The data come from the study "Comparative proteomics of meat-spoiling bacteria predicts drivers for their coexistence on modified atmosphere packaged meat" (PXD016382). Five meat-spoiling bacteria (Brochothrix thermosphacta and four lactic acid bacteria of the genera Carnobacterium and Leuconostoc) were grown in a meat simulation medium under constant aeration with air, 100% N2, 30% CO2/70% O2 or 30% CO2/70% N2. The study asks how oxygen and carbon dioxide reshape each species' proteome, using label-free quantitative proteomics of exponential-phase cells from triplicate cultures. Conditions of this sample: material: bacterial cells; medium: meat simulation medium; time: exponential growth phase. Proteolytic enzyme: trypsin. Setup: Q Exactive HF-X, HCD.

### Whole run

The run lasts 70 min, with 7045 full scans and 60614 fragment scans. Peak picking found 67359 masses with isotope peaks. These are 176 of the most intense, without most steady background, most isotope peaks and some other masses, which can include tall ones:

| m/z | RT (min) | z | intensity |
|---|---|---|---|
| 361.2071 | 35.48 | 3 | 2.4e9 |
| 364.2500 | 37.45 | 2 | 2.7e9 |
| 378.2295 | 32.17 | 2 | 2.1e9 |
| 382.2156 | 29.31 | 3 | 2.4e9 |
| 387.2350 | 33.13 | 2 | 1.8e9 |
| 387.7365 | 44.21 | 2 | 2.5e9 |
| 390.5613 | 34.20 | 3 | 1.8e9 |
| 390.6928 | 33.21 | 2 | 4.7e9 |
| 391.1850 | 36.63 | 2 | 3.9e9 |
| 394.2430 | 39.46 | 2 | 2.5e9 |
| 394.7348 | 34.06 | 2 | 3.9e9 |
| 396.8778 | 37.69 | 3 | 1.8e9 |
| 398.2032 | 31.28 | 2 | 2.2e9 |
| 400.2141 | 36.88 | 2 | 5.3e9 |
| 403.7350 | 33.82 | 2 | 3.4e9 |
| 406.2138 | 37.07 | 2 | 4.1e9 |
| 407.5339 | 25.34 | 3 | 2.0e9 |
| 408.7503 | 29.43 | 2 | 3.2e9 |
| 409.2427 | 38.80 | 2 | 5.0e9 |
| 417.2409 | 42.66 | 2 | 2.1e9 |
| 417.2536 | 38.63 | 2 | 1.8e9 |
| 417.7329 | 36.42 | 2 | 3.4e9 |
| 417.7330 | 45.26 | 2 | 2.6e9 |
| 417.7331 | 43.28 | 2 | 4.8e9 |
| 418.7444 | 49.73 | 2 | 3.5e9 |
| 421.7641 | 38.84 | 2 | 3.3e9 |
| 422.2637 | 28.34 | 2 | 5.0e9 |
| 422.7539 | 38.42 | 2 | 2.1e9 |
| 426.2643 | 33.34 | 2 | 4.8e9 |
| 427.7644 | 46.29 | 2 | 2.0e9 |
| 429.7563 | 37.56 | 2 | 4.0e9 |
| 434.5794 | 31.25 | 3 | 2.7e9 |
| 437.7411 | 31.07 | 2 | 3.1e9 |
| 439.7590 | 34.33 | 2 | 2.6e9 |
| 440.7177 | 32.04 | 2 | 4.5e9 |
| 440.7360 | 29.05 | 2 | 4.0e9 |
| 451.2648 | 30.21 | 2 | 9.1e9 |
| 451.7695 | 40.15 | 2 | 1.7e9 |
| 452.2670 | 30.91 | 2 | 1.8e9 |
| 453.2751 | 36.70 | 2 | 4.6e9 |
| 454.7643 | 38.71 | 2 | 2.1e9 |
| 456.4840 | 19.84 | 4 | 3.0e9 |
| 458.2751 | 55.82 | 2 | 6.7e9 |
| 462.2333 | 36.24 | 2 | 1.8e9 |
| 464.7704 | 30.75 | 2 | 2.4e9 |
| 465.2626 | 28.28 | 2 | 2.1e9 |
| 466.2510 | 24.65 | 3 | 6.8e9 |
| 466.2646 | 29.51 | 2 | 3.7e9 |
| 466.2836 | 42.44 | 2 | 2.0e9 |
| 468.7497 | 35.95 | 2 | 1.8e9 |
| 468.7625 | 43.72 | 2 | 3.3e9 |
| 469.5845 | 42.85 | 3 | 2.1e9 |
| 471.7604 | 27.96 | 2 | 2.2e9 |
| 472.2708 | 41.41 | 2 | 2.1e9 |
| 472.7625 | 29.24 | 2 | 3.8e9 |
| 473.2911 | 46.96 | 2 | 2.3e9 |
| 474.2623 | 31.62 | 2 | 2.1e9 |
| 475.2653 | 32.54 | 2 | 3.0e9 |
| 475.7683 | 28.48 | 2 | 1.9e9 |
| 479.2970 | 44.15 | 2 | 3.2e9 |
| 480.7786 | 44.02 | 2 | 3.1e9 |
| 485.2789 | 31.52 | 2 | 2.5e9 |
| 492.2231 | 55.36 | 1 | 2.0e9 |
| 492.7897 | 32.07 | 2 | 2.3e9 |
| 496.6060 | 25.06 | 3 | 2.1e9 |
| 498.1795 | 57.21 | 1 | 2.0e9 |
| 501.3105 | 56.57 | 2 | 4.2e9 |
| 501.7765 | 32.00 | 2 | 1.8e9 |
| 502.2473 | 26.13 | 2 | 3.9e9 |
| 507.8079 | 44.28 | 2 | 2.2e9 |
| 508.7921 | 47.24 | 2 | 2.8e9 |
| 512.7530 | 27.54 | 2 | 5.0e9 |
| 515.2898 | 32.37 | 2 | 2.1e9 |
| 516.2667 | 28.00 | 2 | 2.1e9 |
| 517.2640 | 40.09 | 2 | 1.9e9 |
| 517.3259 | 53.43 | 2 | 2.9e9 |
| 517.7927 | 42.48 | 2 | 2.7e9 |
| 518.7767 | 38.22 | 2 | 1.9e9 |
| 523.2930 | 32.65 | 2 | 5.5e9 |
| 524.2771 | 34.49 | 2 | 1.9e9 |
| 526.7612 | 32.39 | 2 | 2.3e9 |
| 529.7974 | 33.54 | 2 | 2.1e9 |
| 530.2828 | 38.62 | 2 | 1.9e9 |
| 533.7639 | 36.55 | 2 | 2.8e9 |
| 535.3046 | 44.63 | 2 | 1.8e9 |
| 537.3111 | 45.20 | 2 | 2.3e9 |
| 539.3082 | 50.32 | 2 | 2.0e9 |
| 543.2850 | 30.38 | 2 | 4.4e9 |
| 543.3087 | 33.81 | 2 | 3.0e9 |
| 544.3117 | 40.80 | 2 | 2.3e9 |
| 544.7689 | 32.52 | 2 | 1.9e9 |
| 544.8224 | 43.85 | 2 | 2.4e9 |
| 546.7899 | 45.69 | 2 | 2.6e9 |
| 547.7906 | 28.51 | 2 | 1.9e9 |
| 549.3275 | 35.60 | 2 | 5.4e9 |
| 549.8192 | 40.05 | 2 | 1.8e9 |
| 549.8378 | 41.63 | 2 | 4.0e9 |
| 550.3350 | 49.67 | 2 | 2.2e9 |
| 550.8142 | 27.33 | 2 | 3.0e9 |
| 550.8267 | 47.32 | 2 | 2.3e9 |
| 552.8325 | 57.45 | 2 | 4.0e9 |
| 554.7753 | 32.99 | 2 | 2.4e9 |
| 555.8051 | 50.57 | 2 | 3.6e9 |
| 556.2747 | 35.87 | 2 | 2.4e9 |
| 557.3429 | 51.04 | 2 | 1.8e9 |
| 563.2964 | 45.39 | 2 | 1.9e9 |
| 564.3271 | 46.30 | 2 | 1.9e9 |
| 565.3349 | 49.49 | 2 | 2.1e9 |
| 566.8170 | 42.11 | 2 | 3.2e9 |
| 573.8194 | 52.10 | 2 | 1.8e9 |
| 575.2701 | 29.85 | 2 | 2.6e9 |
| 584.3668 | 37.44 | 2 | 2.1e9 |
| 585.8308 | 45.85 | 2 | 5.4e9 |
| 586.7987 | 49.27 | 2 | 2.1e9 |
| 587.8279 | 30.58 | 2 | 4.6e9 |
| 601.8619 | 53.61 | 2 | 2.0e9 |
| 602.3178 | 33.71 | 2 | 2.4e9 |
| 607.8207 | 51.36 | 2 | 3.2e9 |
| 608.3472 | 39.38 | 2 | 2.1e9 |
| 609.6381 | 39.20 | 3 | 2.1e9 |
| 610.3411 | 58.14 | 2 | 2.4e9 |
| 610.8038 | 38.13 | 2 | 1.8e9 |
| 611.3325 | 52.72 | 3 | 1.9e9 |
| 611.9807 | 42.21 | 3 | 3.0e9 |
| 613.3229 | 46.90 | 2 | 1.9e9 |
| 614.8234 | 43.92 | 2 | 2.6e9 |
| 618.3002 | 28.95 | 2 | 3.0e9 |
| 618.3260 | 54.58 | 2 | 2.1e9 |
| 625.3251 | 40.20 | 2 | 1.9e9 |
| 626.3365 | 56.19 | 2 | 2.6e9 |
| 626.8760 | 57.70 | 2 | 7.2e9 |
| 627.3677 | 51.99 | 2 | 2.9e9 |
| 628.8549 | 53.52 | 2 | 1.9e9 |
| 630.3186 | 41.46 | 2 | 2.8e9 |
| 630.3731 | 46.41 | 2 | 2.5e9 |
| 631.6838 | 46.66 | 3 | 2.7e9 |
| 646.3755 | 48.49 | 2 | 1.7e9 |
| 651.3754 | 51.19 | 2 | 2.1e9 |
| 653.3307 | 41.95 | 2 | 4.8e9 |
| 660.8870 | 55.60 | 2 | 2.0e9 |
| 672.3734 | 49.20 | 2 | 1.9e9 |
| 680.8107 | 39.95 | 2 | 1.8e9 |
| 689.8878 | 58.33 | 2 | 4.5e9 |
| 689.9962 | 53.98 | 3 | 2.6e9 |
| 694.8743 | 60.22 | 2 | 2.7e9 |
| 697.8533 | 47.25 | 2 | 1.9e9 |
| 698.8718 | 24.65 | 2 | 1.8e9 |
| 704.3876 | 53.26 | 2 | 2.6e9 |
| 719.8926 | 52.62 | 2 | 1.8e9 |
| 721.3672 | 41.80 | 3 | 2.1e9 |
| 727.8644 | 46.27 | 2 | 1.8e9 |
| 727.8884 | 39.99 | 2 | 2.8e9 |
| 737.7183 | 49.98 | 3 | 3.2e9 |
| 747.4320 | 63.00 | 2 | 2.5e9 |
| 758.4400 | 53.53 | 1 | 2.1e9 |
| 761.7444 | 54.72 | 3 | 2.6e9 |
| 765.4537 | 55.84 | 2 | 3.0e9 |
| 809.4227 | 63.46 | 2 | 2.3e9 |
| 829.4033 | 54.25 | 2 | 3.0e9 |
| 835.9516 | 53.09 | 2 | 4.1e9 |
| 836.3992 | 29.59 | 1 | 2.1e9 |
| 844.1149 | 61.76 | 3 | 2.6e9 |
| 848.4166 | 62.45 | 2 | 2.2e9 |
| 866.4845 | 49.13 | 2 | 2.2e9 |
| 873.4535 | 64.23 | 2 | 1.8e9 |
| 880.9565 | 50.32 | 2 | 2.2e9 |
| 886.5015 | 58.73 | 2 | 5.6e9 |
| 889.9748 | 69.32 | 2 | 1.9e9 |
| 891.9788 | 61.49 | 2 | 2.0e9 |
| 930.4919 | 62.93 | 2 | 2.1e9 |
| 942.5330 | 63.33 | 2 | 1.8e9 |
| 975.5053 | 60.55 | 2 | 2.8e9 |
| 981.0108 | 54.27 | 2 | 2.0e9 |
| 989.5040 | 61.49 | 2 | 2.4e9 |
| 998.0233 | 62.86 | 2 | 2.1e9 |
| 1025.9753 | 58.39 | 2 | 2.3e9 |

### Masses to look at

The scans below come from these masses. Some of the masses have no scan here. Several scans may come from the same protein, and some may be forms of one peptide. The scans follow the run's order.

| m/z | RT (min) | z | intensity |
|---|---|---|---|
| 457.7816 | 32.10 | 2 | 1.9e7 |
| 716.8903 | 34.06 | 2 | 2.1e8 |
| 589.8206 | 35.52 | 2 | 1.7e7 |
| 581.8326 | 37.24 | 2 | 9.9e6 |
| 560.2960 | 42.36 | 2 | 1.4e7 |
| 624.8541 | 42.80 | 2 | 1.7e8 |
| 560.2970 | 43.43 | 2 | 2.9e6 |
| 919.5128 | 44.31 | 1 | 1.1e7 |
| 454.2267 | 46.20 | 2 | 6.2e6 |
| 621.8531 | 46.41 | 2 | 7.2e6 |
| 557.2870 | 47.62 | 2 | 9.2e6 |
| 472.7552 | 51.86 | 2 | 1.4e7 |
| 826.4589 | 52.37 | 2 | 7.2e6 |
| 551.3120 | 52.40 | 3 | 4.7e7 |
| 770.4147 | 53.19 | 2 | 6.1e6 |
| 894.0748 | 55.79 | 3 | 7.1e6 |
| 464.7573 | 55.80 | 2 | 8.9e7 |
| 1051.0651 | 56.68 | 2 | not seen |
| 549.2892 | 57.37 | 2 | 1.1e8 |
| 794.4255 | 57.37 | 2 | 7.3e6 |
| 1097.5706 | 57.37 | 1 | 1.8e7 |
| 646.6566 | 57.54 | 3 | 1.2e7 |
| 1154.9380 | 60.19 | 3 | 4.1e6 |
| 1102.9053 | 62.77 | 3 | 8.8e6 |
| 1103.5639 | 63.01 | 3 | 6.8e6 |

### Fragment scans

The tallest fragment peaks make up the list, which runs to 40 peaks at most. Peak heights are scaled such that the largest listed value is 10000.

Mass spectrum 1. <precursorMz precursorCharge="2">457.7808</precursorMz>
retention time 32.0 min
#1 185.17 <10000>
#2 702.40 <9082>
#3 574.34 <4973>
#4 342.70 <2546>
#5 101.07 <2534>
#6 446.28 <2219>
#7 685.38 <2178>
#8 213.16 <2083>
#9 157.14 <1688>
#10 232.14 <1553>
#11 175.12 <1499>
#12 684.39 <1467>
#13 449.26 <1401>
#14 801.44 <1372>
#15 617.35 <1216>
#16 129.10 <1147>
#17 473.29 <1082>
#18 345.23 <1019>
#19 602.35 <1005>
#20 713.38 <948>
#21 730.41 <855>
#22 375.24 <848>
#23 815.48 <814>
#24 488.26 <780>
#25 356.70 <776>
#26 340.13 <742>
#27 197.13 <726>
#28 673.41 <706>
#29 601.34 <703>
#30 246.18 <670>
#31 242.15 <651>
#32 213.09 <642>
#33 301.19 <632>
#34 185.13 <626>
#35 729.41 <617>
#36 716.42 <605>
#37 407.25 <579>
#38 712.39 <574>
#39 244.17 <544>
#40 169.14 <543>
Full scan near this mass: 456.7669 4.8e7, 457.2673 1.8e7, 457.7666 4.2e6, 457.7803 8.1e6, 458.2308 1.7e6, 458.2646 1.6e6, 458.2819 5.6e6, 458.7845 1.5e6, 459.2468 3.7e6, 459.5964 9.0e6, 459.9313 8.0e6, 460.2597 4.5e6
Leading candidate: VIQTQLGR
P(correct): 0.99
Other candidates: nothing close
Marked peaks:
101.07 imm(Q)
175.12 y1
185.17 a2
213.16 b2
232.14 y2
242.15 IQ internal
342.70 y6-H2O 2+
345.23 y3
473.29 y4
574.34 y5
684.39 y6-H2O
685.38 y6-NH3
702.40 y6
815.48 y7

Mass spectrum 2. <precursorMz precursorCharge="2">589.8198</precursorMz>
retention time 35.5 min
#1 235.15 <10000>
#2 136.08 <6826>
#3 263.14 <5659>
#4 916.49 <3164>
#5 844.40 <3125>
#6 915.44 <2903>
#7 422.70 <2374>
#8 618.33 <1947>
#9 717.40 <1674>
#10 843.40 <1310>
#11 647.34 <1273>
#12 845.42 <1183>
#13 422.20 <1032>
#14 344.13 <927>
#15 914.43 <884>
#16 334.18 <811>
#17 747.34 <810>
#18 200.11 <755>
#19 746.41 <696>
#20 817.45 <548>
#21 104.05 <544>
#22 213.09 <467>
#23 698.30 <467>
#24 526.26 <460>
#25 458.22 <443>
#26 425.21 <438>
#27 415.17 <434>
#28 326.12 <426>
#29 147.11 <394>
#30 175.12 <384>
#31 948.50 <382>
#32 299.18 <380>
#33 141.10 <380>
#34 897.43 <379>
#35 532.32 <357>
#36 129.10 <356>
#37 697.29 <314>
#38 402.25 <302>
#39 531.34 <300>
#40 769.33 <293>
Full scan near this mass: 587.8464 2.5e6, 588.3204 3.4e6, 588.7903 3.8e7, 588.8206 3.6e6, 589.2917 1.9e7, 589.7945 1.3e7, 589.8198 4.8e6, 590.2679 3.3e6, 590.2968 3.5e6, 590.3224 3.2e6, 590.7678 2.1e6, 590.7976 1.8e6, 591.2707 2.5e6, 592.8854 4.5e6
Leading candidate: YVAQVSEINR
P(correct): 0.99
Other candidates: nothing close
Marked peaks:
136.08 imm(Y)
175.12 y1
200.11 AQ internal
235.15 a2
263.14 b2
299.18 VAQ internal
334.18 b3
402.25 y3
618.33 y5
717.40 y6
916.49 y8
Apparently also in the isolation window: YVAPGYTYDK (2+), giving y1 147.11, y3 425.21, y4 526.26, y7 843.40, y8 914.43, b8 915.44

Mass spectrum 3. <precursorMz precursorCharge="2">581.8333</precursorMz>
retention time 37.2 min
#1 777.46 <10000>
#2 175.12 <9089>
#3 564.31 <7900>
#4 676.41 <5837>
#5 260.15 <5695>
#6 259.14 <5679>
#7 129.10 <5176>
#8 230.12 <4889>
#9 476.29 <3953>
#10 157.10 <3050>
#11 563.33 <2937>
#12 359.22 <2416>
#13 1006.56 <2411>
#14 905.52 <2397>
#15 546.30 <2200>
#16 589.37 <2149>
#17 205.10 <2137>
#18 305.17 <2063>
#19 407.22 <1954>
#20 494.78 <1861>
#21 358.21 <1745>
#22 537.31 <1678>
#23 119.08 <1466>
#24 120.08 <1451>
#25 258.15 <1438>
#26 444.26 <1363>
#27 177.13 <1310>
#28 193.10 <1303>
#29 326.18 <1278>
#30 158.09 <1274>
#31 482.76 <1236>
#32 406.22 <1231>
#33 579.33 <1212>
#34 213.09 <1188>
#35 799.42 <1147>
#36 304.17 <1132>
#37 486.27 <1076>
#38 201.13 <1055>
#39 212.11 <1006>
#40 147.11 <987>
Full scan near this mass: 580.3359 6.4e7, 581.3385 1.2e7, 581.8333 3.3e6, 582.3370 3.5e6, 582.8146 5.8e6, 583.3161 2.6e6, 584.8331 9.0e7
Leading candidate: GVTQTSISTIR
P(correct): 0.99
Other candidates: nothing close
Marked peaks:
129.10 a2
157.10 b2
158.09 y1-NH3
175.12 y1
201.13 VT internal
212.11 TQ-H2O internal
230.12 TQ internal
258.15 b3
444.26 y8-H2O 2+
476.29 y4
494.78 y9-H2O 2+
589.37 y5
676.41 y6
777.46 y7
905.52 y8
1006.56 y9

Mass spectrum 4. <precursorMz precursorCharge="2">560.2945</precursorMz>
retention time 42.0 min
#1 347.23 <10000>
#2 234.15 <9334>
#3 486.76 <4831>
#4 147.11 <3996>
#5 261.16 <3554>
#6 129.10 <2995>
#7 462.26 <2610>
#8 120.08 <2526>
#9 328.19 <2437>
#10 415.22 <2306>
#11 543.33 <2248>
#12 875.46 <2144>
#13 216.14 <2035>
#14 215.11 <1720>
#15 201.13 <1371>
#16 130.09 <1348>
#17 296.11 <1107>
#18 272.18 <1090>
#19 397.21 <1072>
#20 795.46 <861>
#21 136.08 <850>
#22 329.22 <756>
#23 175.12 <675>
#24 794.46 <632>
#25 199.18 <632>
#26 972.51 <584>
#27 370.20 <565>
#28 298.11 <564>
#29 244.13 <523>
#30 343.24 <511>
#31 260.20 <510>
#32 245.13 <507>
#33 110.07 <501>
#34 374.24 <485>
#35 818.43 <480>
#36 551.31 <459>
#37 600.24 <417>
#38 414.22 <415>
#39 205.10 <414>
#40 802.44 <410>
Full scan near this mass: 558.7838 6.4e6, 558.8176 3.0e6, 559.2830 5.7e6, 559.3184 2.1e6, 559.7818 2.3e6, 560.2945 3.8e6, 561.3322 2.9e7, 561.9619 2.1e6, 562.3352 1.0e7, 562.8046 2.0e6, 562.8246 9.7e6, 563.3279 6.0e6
Leading candidate: FPGSENDIIK
P(correct): 0.99
Other candidates: nothing close
Marked peaks:
120.08 imm(F)
129.10 y1-H2O
130.09 y1-NH3
147.11 y1
245.13 b2
260.20 y2
486.76 y9 2+
600.24 PGSEND internal
818.43 y7
875.46 y8
972.51 y9

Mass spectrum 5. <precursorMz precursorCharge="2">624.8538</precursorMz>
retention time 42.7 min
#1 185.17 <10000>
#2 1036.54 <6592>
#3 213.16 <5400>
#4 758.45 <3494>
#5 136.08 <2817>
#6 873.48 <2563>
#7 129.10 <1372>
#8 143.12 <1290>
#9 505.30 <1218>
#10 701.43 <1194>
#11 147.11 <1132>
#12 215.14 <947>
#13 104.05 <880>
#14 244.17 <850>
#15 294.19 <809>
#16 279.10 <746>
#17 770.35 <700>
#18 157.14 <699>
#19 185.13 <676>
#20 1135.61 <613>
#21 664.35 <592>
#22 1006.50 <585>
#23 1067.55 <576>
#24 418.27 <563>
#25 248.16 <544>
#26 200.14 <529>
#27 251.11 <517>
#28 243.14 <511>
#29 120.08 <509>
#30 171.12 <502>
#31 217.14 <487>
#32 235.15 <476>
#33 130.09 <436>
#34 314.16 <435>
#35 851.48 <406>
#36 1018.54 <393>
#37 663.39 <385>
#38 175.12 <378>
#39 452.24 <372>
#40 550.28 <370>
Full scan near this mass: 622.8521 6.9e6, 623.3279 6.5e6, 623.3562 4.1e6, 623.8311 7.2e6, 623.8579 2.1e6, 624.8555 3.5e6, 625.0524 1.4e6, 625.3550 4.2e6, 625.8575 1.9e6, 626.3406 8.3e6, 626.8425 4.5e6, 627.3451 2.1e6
Leading candidate: IVYDGPVSGITK
P(correct): 0.99
Other candidates: nothing close
Marked peaks:
129.10 y1-H2O
130.09 y1-NH3
136.08 imm(Y)
143.12 GI-CO internal
147.11 y1
171.12 GI internal
185.17 a2
213.16 b2
215.14 IT internal
248.16 y2
251.11 YD-CO internal
279.10 YD internal
418.27 y4
505.30 y5
701.43 y7
758.45 y8
873.48 y9
1018.54 y10-H2O
1036.54 y10
1135.61 y11

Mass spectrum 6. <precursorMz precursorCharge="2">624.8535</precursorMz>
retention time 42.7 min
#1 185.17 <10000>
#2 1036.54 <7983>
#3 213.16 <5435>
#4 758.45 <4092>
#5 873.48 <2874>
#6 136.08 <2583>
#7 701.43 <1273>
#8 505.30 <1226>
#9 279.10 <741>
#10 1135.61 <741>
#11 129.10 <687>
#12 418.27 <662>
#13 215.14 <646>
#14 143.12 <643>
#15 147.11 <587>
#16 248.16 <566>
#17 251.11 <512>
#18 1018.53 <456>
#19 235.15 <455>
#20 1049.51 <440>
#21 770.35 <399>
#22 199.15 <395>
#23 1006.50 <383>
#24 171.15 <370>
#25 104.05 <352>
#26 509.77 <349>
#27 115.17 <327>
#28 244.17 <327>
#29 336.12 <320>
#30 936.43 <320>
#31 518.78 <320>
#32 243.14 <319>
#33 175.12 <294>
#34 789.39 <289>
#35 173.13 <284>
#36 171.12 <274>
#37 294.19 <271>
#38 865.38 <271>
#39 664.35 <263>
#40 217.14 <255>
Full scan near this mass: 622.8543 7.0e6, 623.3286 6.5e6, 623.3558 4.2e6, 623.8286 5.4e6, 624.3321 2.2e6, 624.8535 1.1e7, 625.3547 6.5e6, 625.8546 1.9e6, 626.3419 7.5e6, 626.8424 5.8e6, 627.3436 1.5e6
The same precursor as scan 5 and at about the same time. The peaks in common include that scan's y2, y4, y5, y7, y8, y9, y10 and y11.
Leading candidate: IVYDGPVSGITK
P(correct): 0.99
Other candidates: nothing close
Marked peaks:
129.10 y1-H2O
136.08 imm(Y)
143.12 GI-CO internal
147.11 y1
171.12 GI internal
185.17 a2
213.16 b2
215.14 IT internal
248.16 y2
251.11 YD-CO internal
279.10 YD internal
336.12 YDG internal
418.27 y4
505.30 y5
509.77 y10-H2O 2+
518.78 y10 2+
701.43 y7
758.45 y8
873.48 y9
1018.53 y10-H2O
1036.54 y10
1135.61 y11

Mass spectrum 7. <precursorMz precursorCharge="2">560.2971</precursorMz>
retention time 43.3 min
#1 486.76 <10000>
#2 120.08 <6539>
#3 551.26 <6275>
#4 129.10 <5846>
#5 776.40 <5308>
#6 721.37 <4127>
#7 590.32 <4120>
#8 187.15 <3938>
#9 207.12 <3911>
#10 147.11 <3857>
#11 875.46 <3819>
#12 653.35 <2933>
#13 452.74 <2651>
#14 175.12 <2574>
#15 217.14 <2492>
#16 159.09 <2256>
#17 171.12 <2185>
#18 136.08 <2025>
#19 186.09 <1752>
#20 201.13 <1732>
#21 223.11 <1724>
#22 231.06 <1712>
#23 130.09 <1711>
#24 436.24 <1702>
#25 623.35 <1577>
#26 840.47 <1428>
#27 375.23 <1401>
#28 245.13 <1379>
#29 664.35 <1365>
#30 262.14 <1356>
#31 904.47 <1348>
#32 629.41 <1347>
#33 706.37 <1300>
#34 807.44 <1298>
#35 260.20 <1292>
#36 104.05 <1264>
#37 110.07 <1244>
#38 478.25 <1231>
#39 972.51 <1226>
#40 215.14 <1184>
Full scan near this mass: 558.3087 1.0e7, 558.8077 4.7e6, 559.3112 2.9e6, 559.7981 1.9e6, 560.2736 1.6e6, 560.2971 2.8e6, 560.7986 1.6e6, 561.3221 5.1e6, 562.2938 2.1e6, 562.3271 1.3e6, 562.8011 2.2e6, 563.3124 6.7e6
Same precursor as scan 4. The peaks in common include scan 4's b2, y1, y2, y8, y9 and y9 2+.
Leading candidate: FPGSENDIIK
P(correct): 0.90
Other candidates: nothing close
Marked peaks:
120.08 imm(F)
129.10 y1-H2O
130.09 y1-NH3
147.11 y1
217.14 a2
245.13 b2
260.20 y2
478.25 y9-NH3 2+
486.76 y9 2+
875.46 y8
972.51 y9

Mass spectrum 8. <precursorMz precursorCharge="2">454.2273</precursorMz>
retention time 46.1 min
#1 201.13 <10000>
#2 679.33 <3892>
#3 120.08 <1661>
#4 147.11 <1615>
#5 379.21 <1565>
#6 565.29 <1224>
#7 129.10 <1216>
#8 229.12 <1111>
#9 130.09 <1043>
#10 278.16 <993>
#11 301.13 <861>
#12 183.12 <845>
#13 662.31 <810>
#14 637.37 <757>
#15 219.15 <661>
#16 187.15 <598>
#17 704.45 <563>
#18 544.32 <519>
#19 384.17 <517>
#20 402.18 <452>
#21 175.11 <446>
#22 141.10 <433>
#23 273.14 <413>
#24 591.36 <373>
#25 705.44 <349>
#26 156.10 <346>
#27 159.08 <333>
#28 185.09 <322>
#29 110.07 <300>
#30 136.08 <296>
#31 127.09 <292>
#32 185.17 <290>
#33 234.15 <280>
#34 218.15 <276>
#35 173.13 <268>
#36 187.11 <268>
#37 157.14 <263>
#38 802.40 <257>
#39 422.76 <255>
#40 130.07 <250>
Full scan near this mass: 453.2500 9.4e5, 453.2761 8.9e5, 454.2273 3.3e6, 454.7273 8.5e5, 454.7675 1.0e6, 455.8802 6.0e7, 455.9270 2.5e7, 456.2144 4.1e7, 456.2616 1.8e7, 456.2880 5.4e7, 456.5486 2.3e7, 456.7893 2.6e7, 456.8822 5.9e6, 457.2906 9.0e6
Leading candidate: DLNWTMK
P(correct): 0.99
Other candidates: nothing close
Marked peaks:
129.10 y1-H2O
130.09 y1-NH3
147.11 y1
201.13 a2
229.12 b2
273.14 NW-CO internal
278.16 y2
301.13 NW internal
379.21 y3
384.17 NWT-H2O internal
402.18 NWT internal
565.29 y4
662.31 y5-NH3
679.33 y5

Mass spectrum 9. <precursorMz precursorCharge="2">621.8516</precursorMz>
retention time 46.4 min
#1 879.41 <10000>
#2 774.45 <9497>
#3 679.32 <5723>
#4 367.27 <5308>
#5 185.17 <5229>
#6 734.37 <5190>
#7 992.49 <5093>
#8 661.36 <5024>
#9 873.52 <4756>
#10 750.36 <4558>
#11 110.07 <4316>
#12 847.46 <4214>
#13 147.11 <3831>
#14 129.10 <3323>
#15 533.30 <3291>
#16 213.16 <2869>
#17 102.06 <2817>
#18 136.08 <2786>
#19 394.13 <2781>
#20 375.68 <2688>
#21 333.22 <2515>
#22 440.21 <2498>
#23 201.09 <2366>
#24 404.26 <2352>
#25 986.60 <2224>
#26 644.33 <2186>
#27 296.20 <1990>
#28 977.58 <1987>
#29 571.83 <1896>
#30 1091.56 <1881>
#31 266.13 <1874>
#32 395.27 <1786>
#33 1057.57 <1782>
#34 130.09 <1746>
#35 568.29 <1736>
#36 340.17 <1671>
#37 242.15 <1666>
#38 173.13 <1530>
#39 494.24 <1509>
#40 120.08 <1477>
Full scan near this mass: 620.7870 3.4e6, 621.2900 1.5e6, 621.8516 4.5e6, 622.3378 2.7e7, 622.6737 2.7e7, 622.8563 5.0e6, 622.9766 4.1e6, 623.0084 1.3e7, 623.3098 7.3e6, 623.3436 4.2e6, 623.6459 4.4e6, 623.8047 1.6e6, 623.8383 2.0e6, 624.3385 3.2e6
Leading candidate: HQFISLQELK
P(correct): 0.60
Other candidates: nothing close
Marked peaks:
102.06 imm(E)
110.07 imm(H)
120.08 imm(F)
129.10 y1-H2O
130.09 y1-NH3
147.11 y1
266.13 b2
977.58 y8

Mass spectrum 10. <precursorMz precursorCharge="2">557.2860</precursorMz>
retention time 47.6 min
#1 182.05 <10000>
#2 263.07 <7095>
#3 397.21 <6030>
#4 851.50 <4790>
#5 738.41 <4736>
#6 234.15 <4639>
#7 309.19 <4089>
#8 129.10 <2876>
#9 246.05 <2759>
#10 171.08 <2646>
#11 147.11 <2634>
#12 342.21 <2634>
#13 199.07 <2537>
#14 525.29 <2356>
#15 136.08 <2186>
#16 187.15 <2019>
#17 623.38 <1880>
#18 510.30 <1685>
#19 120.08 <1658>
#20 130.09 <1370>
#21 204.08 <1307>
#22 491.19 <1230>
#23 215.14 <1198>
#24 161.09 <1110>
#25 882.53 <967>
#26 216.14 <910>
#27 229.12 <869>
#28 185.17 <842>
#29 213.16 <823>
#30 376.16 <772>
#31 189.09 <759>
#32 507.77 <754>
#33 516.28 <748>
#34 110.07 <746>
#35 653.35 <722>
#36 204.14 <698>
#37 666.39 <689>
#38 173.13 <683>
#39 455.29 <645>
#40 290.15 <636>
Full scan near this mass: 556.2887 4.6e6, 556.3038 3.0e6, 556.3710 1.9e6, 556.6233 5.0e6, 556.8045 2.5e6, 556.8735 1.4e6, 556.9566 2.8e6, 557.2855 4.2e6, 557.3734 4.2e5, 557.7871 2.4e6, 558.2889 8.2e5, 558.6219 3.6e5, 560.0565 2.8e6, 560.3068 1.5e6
Leading candidate: DM(ox)LDLIYSK
P(correct): 0.99
Other candidates: nothing close
Marked peaks:
129.10 y1-H2O
130.09 y1-NH3
136.08 imm(Y)
147.11 y1
199.07 b2-CH4SO
216.14 y2-H2O
229.12 LD internal
234.15 y2
263.07 b2
342.21 LDL internal
376.16 b3
397.21 y3
455.29 LDLI internal
491.19 b4
510.30 y4
525.29 prec-CH4SO 2+
623.38 y5
738.41 y6
851.50 y7

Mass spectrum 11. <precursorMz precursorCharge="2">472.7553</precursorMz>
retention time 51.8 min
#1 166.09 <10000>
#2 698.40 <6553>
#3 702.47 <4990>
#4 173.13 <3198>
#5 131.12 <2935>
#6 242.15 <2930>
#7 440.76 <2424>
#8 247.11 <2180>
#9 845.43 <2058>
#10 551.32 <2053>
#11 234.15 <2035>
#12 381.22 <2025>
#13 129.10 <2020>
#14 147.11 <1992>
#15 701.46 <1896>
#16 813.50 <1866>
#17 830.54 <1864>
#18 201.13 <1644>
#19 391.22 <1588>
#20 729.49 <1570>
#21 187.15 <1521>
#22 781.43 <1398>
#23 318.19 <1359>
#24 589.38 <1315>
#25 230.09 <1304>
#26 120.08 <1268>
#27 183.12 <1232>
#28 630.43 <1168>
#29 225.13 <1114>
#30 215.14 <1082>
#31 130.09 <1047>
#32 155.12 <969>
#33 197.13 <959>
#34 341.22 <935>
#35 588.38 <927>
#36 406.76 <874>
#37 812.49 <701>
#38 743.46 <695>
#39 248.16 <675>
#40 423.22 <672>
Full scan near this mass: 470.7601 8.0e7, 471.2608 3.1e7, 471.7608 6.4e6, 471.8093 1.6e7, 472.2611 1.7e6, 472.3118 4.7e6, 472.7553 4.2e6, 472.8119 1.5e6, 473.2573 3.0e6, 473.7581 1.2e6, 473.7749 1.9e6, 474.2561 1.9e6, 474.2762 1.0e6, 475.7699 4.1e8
Leading candidate: VM(ox)FGLFSK
P(correct): 0.99
Other candidates: nothing close
Marked peaks:
120.08 imm(F)
129.10 y1-H2O
130.09 y1-NH3
147.11 y1
183.12 b2-CH4SO
234.15 y2
247.11 b2
318.19 FGL internal
381.22 y3
391.22 y7-CH4SO 2+
423.22 y7 2+
440.76 prec-CH4SO 2+
551.32 y5
698.40 y6
781.43 y7-CH4SO
845.43 y7

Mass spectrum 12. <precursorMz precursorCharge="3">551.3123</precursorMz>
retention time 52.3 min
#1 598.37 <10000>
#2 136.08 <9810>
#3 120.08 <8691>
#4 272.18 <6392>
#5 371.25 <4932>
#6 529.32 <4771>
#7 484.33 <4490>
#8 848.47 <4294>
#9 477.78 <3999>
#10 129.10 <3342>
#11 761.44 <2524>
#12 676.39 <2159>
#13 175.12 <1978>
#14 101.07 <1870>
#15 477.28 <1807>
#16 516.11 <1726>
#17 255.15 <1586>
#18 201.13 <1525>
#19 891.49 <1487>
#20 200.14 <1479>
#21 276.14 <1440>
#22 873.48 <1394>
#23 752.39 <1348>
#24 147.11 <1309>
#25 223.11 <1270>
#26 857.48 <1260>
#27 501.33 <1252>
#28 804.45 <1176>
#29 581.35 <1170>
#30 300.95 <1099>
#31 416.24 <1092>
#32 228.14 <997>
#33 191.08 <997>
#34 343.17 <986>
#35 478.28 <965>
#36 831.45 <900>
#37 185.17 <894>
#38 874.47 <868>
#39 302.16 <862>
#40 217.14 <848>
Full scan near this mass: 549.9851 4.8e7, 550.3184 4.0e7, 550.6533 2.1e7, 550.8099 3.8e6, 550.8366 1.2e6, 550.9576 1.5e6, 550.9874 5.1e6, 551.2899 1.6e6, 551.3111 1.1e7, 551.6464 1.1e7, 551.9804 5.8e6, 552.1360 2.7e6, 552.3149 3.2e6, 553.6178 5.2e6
Leading candidate: KVGMIFQSYNLVPR
P(correct): 0.99
Other candidates: nothing close
Marked peaks:
101.07 imm(Q)
120.08 imm(F)
136.08 imm(Y)
175.12 y1
200.14 NL-CO internal
228.14 NL internal
255.15 y2-NH3
272.18 y2
276.14 FQ internal
302.16 GMI internal
371.25 y3
416.24 b4
484.33 y4
501.33 a5
529.32 b5
581.35 y5-NH3
598.37 y5
676.39 b6
761.44 y6
804.45 b7
831.45 y7-NH3
848.47 y7
873.48 b8-H2O
891.49 b8

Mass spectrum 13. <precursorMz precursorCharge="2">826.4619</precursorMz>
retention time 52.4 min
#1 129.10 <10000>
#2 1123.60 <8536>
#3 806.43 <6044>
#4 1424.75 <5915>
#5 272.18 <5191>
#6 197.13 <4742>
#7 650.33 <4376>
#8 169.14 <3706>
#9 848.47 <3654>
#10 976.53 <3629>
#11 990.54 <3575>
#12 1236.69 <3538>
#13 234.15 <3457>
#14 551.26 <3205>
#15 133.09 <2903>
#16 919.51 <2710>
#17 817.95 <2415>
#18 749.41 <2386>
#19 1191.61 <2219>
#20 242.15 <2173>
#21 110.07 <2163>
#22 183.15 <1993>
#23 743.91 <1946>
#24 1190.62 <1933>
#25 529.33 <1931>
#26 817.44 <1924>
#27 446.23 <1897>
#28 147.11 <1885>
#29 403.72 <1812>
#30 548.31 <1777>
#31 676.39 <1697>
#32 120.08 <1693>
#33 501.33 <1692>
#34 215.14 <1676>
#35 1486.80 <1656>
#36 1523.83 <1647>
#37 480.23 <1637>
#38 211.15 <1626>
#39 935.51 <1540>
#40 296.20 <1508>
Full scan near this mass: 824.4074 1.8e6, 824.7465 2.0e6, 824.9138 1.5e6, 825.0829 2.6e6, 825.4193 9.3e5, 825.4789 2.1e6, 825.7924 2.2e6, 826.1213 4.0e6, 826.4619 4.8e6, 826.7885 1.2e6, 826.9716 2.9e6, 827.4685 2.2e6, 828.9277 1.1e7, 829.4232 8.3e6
Same neutral mass as scan 12, at another charge and at about the same time. Recurring here: scan 12's b6, y2 and y7.
Leading candidate: KVGMIFQSYNLVPR
P(correct): 0.99
Other candidates: nothing close
Marked peaks:
120.08 imm(F)
211.15 b2-NH3
272.18 y2
676.39 b6
817.95 prec-NH3 2+
848.47 y7
976.53 y8
1123.60 y9
1236.69 y10
1424.75 y12
1523.83 y13

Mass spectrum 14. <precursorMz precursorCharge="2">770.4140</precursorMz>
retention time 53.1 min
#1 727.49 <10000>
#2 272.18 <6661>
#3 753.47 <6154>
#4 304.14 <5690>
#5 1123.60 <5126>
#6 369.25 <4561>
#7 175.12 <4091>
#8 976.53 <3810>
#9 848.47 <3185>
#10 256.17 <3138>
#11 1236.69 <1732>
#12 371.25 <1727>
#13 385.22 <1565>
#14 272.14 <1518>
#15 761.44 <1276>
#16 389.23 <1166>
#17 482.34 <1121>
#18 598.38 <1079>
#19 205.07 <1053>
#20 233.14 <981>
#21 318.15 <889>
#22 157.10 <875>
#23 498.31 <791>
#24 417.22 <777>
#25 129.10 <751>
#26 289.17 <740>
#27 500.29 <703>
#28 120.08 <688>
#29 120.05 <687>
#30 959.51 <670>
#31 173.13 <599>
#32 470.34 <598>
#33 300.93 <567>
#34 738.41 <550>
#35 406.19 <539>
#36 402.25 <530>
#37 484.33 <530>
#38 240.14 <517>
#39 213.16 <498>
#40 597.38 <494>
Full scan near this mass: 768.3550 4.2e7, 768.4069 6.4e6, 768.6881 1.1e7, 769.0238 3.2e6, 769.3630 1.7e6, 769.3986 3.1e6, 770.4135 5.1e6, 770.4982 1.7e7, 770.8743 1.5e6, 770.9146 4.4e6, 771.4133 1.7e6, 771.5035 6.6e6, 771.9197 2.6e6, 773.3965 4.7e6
Compared with scan 13, the neutral mass is about 112.10 Da lighter. Recurring here: that scan's y2, y7, y8, y9 and y10.
Leading candidate: VGM(ox)IFQSYNLVPR
P(correct): 0.99
Other candidates: nothing close
Marked peaks:
120.08 imm(F)
129.10 a2
157.10 b2
175.12 y1
205.07 GM(ox) internal
213.16 LV internal
240.14 b3-CH4SO
272.18 y2
304.14 b3
318.15 GM(ox)I internal
371.25 y3
389.23 a4
417.22 b4
484.33 y4
500.29 b5-CH4SO
598.38 y5
738.41 prec-CH4SO 2+
761.44 y6
848.47 y7
959.51 y8-NH3
976.53 y8
1123.60 y9
1236.69 y10

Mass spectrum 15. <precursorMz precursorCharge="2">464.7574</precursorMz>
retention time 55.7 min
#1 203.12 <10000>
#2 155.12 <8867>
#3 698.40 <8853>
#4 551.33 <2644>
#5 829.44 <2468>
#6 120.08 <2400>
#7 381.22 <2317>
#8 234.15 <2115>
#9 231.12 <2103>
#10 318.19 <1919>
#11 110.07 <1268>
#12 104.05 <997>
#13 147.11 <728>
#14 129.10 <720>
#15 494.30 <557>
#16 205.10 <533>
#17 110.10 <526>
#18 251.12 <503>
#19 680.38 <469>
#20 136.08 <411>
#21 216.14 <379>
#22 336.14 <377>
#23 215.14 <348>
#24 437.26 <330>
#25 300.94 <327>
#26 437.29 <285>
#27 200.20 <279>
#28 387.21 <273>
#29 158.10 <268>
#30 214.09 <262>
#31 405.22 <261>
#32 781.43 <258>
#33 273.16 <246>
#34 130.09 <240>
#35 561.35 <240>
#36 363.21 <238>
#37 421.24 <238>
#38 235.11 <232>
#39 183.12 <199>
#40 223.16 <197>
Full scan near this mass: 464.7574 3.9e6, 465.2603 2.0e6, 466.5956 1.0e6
Relative to scan 11, this peptide measures about 16.00 Da lighter. Recurring here: that scan's y1, y2, y3, y5 and y6. Shifted by that mass: scan 11's b2 to 231.12, y7 to 829.44.
Leading candidate: VMFGLFSK
P(correct): 0.99
Other candidates: nothing close
Marked peaks:
104.05 imm(M)
120.08 imm(F)
129.10 y1-H2O
130.09 y1-NH3
147.11 y1
203.12 a2
205.10 FG internal
216.14 y2-H2O
231.12 b2
234.15 y2
235.11 FS internal
318.19 FGL internal
336.14 MFG internal
363.21 y3-H2O
381.22 y3
405.22 GLFS internal
494.30 y4
551.33 y5
680.38 y6-H2O
698.40 y6
829.44 y7

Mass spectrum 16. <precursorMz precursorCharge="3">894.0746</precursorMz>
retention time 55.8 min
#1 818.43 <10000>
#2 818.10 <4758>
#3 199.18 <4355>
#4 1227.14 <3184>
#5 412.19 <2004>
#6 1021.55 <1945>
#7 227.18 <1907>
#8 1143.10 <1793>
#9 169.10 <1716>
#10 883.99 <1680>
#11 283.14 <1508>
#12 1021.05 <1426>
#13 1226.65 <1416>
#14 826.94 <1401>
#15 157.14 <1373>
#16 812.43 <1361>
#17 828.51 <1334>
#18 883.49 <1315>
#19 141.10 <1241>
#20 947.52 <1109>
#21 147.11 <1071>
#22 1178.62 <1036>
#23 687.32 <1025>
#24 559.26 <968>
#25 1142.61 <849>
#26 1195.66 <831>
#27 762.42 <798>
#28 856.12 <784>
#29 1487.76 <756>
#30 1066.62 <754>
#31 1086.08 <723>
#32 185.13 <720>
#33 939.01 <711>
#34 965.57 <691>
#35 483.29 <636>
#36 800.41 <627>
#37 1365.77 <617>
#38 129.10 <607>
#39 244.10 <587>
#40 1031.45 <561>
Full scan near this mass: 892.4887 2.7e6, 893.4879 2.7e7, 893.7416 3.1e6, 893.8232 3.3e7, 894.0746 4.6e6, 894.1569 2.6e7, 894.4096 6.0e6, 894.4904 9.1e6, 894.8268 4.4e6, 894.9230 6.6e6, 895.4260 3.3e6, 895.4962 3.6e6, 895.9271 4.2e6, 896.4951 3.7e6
Leading candidate: unassigned

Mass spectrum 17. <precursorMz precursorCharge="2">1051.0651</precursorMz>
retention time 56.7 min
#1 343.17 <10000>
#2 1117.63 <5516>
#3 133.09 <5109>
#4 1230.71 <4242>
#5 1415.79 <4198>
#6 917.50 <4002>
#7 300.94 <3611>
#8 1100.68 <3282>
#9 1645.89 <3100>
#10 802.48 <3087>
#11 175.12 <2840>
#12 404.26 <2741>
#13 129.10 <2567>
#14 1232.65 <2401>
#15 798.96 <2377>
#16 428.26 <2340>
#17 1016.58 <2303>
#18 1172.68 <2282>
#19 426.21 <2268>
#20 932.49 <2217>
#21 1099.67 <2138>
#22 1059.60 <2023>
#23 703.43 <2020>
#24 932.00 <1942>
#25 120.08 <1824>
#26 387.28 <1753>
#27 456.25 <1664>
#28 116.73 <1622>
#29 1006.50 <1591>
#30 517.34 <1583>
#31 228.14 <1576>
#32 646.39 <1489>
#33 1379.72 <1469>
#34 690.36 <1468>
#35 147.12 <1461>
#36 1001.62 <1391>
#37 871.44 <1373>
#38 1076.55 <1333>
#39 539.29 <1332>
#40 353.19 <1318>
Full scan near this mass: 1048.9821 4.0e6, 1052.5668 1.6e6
Leading candidate: LNDITEGQLTVDGVEISGLK
P(correct): 0.99
Other candidates: nothing close
Marked peaks:
129.10 y1-H2O
147.12 y1
228.14 b2
343.17 b3
404.26 y4
428.26 a4
456.25 b4
517.34 y5
539.29 b5-H2O
646.39 y6
802.48 y8
871.44 b8
917.50 y9
1016.58 y10
1117.63 y11
1230.71 y12
1415.79 y14
1645.89 y16

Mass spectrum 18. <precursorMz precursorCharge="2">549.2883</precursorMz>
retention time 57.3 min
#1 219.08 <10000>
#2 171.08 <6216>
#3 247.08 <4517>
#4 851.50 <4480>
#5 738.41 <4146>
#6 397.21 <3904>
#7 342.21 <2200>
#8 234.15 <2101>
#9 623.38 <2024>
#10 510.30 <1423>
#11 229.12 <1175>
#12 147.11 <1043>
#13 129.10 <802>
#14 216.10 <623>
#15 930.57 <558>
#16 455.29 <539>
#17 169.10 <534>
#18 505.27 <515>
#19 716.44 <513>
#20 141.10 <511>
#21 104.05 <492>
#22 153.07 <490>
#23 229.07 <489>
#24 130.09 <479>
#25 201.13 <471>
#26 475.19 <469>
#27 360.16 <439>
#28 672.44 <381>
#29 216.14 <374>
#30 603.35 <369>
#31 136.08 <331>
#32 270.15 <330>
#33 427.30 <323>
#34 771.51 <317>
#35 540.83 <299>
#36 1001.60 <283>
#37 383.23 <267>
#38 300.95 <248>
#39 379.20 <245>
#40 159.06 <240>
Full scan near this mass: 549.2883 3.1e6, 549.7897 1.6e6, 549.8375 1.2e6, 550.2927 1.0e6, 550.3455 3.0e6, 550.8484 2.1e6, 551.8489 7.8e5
Against scan 10, this peptide measures about 16.00 Da lighter. Recurring here: scan 10's y1, y2, y3, y4, y5, y6 and y7. Shifted by that mass: that scan's b2 to 247.08, b3 to 360.16, b4 to 475.19.
Leading candidate: DMLDLIYSK
P(correct): 0.99
Other candidates: nothing close
Marked peaks:
104.05 imm(M)
129.10 y1-H2O
130.09 y1-NH3
136.08 imm(Y)
147.11 y1
201.13 LD-CO internal
216.14 y2-H2O
219.08 a2
229.07 b2-H2O
229.12 LD internal
234.15 y2
247.08 b2
342.21 LDL internal
360.16 b3
379.20 y3-H2O
397.21 y3
455.29 LDLI internal
475.19 b4
505.27 DLIY internal
510.30 y4
623.38 y5
738.41 y6
851.50 y7

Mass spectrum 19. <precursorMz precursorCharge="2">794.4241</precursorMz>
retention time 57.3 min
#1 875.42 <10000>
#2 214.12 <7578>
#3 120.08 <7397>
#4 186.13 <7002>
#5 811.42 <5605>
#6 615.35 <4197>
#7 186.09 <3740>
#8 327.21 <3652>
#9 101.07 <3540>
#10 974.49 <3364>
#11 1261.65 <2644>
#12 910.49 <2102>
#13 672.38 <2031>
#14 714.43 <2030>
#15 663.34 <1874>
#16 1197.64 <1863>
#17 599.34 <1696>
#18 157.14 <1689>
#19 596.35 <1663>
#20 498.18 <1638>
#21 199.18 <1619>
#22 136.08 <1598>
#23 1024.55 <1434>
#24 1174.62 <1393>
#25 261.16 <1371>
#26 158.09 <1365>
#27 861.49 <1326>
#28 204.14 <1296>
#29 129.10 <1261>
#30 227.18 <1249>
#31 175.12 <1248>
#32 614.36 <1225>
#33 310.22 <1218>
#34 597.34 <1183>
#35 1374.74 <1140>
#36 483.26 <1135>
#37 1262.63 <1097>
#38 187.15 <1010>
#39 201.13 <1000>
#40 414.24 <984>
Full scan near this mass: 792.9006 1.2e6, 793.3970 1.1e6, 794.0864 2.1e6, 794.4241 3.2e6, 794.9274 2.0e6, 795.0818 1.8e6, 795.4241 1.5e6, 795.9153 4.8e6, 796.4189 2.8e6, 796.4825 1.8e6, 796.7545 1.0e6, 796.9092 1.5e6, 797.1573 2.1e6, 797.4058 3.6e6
Leading candidate: NVLSSLVPDM(ox)PIMR
P(correct): 0.65
Other candidates: NVLSSLVPDMPIM(ox)R (confidence 0.35)
Marked peaks, assuming the first:
158.09 y1-NH3
175.12 y1
186.13 a2
201.13 LS internal
214.12 b2
310.22 LVP internal
327.21 b3
414.24 b4
483.26 b5-H2O
596.35 b6-H2O
597.34 b6-NH3
599.34 y5-CH4SO
614.36 b6
663.34 y5
811.42 y7-CH4SO
875.42 y7
910.49 y8-CH4SO
974.49 y8
1174.62 y10
1197.64 y11-CH4SO
1261.65 y11
1374.74 y12

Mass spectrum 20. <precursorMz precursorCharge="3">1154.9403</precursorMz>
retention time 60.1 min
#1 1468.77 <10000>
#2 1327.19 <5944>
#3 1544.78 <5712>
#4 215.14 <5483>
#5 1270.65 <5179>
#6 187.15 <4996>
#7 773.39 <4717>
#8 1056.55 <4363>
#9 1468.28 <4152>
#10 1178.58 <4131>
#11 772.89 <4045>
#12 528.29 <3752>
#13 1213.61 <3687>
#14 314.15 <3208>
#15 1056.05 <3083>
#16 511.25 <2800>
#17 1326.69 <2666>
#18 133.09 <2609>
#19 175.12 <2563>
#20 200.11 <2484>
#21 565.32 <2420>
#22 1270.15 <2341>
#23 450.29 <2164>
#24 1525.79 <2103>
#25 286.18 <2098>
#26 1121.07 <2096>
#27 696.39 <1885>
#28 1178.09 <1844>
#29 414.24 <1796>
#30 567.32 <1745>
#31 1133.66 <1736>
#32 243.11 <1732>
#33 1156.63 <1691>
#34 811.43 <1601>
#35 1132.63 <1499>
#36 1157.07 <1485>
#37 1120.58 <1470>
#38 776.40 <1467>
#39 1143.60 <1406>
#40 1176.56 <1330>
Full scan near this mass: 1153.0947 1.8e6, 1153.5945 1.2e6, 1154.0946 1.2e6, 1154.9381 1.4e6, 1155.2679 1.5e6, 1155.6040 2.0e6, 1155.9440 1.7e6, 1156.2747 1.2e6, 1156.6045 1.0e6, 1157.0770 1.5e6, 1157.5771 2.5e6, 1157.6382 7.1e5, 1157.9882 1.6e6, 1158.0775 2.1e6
Leading candidate: TLAQNPSVLLADEPVAALDPVTAHEVMDDFKR
P(correct): 0.90
Other candidates: nothing close
Marked peaks:
175.12 y1
187.15 a2
200.11 AQ internal
215.14 b2
243.11 QN internal
286.18 b3
314.15 AQN internal
414.24 b4
450.29 y3
511.25 b5-NH3
528.29 b5
565.32 y4
567.32 PVAALD internal
772.89 y13 2+
773.39 y13 2+ isotope
1056.05 y19 2+
1056.55 y19 2+ isotope
1176.56 y9
1178.09 y21 2+
1213.61 y22 2+
1270.15 y23 2+
1270.65 y23 2+ isotope
1468.28 y27 2+
1468.77 y27 2+ isotope
1544.78 y13

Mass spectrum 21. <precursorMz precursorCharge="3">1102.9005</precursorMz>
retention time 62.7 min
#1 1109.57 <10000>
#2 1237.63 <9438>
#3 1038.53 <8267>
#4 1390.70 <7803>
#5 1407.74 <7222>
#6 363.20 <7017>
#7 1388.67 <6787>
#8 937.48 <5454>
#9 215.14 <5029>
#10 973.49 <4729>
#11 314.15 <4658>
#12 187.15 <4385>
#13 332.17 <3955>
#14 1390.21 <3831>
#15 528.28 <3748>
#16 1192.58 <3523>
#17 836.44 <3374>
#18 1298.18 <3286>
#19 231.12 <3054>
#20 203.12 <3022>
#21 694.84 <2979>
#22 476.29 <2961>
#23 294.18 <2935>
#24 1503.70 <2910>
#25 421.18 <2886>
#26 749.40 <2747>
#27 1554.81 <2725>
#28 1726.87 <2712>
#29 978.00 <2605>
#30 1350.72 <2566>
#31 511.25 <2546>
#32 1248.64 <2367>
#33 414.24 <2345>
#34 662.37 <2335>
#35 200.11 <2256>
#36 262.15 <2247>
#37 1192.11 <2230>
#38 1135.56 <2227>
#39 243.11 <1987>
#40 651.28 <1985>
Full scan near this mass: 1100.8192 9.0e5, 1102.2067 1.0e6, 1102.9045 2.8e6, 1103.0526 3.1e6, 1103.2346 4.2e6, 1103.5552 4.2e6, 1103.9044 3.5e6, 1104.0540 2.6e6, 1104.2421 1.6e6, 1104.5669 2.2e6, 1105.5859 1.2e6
Compared with scan 20, the neutral mass is about 156.12 Da lighter. Shared peaks include scan 20's b2, b4 and b5. Moved by the same mass, divided by the ion's charge: scan 20's y13 to 1388.67 (y12 here), y13 2+ to 694.84 (y12 2+ here), y19 2+ to 978.00 (y18 2+ here), y22 2+ to 1135.56 (y21 2+ here), y27 2+ to 1390.21 (y26 2+ here).
Leading candidate: TLAQNPSVLLADEPVAALDPVTAHEVMDDFK
P(correct): 0.90
Other candidates: nothing close
Marked peaks:
187.15 a2
215.14 b2
294.18 y2
414.24 b4
511.25 b5-NH3
528.28 b5
694.84 y12 2+
978.00 y18 2+
1135.56 y21 2+
1248.64 y23 2+
1298.18 y24 2+
1388.67 y12
1390.21 y26 2+
1390.70 y26 2+ isotope
1503.70 y13
Apparently also in the isolation window: MVTFGDFGLQATTSSWITSR (2+), giving b2 231.12, y2 262.15, b3 332.17, y3 363.20, y4 476.29, b6 651.28, y5 662.37, y6 749.40, y7 836.44, y8 937.48, y9 1038.53, y10 1109.57, y11 1237.63, y12 1350.72, y13 1407.74, y14 1554.81, y16 1726.87

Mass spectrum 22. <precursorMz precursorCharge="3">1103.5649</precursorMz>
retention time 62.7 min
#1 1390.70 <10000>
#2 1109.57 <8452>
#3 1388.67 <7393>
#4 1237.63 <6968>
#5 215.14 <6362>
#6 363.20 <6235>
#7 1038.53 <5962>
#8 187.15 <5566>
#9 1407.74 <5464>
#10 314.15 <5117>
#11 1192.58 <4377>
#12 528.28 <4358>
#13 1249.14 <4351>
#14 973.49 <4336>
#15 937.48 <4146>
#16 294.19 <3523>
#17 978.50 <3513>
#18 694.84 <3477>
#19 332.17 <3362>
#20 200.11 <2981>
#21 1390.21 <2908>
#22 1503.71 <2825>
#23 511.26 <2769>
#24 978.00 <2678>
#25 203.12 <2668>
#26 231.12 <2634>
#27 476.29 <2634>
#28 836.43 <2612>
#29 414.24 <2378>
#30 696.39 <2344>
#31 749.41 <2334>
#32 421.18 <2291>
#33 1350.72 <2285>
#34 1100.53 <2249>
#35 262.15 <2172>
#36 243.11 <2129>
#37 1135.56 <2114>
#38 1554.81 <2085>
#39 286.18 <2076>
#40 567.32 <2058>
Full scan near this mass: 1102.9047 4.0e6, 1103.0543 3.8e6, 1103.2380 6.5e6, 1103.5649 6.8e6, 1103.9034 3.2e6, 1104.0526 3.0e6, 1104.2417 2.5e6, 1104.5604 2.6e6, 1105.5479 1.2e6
Leading candidate: TLAQNPSVLLADEPVAALDPVTAHEVMDDFK with an M+2 precursor
P(correct): 0.80
Other candidates: TLAQN(deam)PSVLLADEPVAALDPVTAHEVMDDFK with an M+1 precursor (confidence 0.10)
Marked peaks, assuming the first:
187.15 a2
215.14 b2
286.18 b3
294.19 y2
314.15 AQN internal
414.24 b4
511.26 b5-NH3
528.28 b5
567.32 PVAALD internal
694.84 y12 2+
978.00 y18 2+
978.50 y18 2+ isotope
1135.56 y21 2+
1388.67 y12
1390.21 y26 2+
1390.70 y26 2+ isotope
1503.71 y13

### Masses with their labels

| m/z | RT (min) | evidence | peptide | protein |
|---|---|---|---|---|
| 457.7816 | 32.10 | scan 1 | VIQTQLGR | Magnesium and cobalt transport protein CorA (A0ABP2BA59) |
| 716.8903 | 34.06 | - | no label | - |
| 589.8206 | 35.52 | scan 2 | YVAQVSEINR | Magnesium and cobalt transport protein CorA (A0ABP2BA59) |
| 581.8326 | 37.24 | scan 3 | GVTQTSISTIR | Transcriptional repressor of the fructose operon, DeoR family (A0ABM9V2T3) |
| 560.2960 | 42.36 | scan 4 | FPGSENDIIK | Esterase family protein (A0A9Q3SY55) |
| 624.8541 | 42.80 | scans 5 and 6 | IVYDGPVSGITK | phnC |
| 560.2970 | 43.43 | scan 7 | FPGSENDIIK | Esterase family protein (A0A9Q3SY55) |
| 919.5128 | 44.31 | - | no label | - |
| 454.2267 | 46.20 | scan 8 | DLNWTMK | Magnesium and cobalt transport protein CorA (A0ABP2BA59) |
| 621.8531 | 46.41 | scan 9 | HQFISLQELK (uncertain) | Transcriptional repressor of the fructose operon, DeoR family (A0ABM9V2T3), if the peptide is right |
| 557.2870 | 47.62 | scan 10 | DM(ox)LDLIYSK | phnC |
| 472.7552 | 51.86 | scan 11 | VM(ox)FGLFSK | phnC |
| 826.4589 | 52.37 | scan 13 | KVGMIFQSYNLVPR | phnC |
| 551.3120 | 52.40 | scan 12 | KVGMIFQSYNLVPR | phnC |
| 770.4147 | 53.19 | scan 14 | VGM(ox)IFQSYNLVPR | phnC |
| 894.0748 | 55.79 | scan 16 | no label | - |
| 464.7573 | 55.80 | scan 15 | VMFGLFSK | phnC |
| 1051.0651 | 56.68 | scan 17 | LNDITEGQLTVDGVEISGLK | phnC |
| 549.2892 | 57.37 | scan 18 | DMLDLIYSK | phnC |
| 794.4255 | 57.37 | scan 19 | NVLSSLVPDM(ox)PIMR (site uncertain) | phnC |
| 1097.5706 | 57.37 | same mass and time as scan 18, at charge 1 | DMLDLIYSK | phnC |
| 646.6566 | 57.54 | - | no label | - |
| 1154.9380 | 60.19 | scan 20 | TLAQNPSVLLADEPVAALDPVTAHEVMDDFKR | phnC |
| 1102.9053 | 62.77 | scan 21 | TLAQNPSVLLADEPVAALDPVTAHEVMDDFK | phnC |
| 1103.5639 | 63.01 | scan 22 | TLAQNPSVLLADEPVAALDPVTAHEVMDDFK with an M+2 precursor (uncertain) | phnC |

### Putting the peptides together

- Scans 1, 2 and 8: 3 peptides of Magnesium and cobalt transport protein CorA (C122C_0689, A0ABP2BA59). These scans cover residues 134-143, 147-154 and 240-246 of its 307 residues.
- Scans 5, 6, 10, 11, 12, 13, 14, 15, 17, 18, 19, 20, 21 and 22: 9 peptides of Phosphonate ABC transporter ATP-binding protein (phnC, A0A9Q3SY75). These scans cover residues 51-70, 80-93, 99-120, 159-190 and 224-244 of its 249 residues.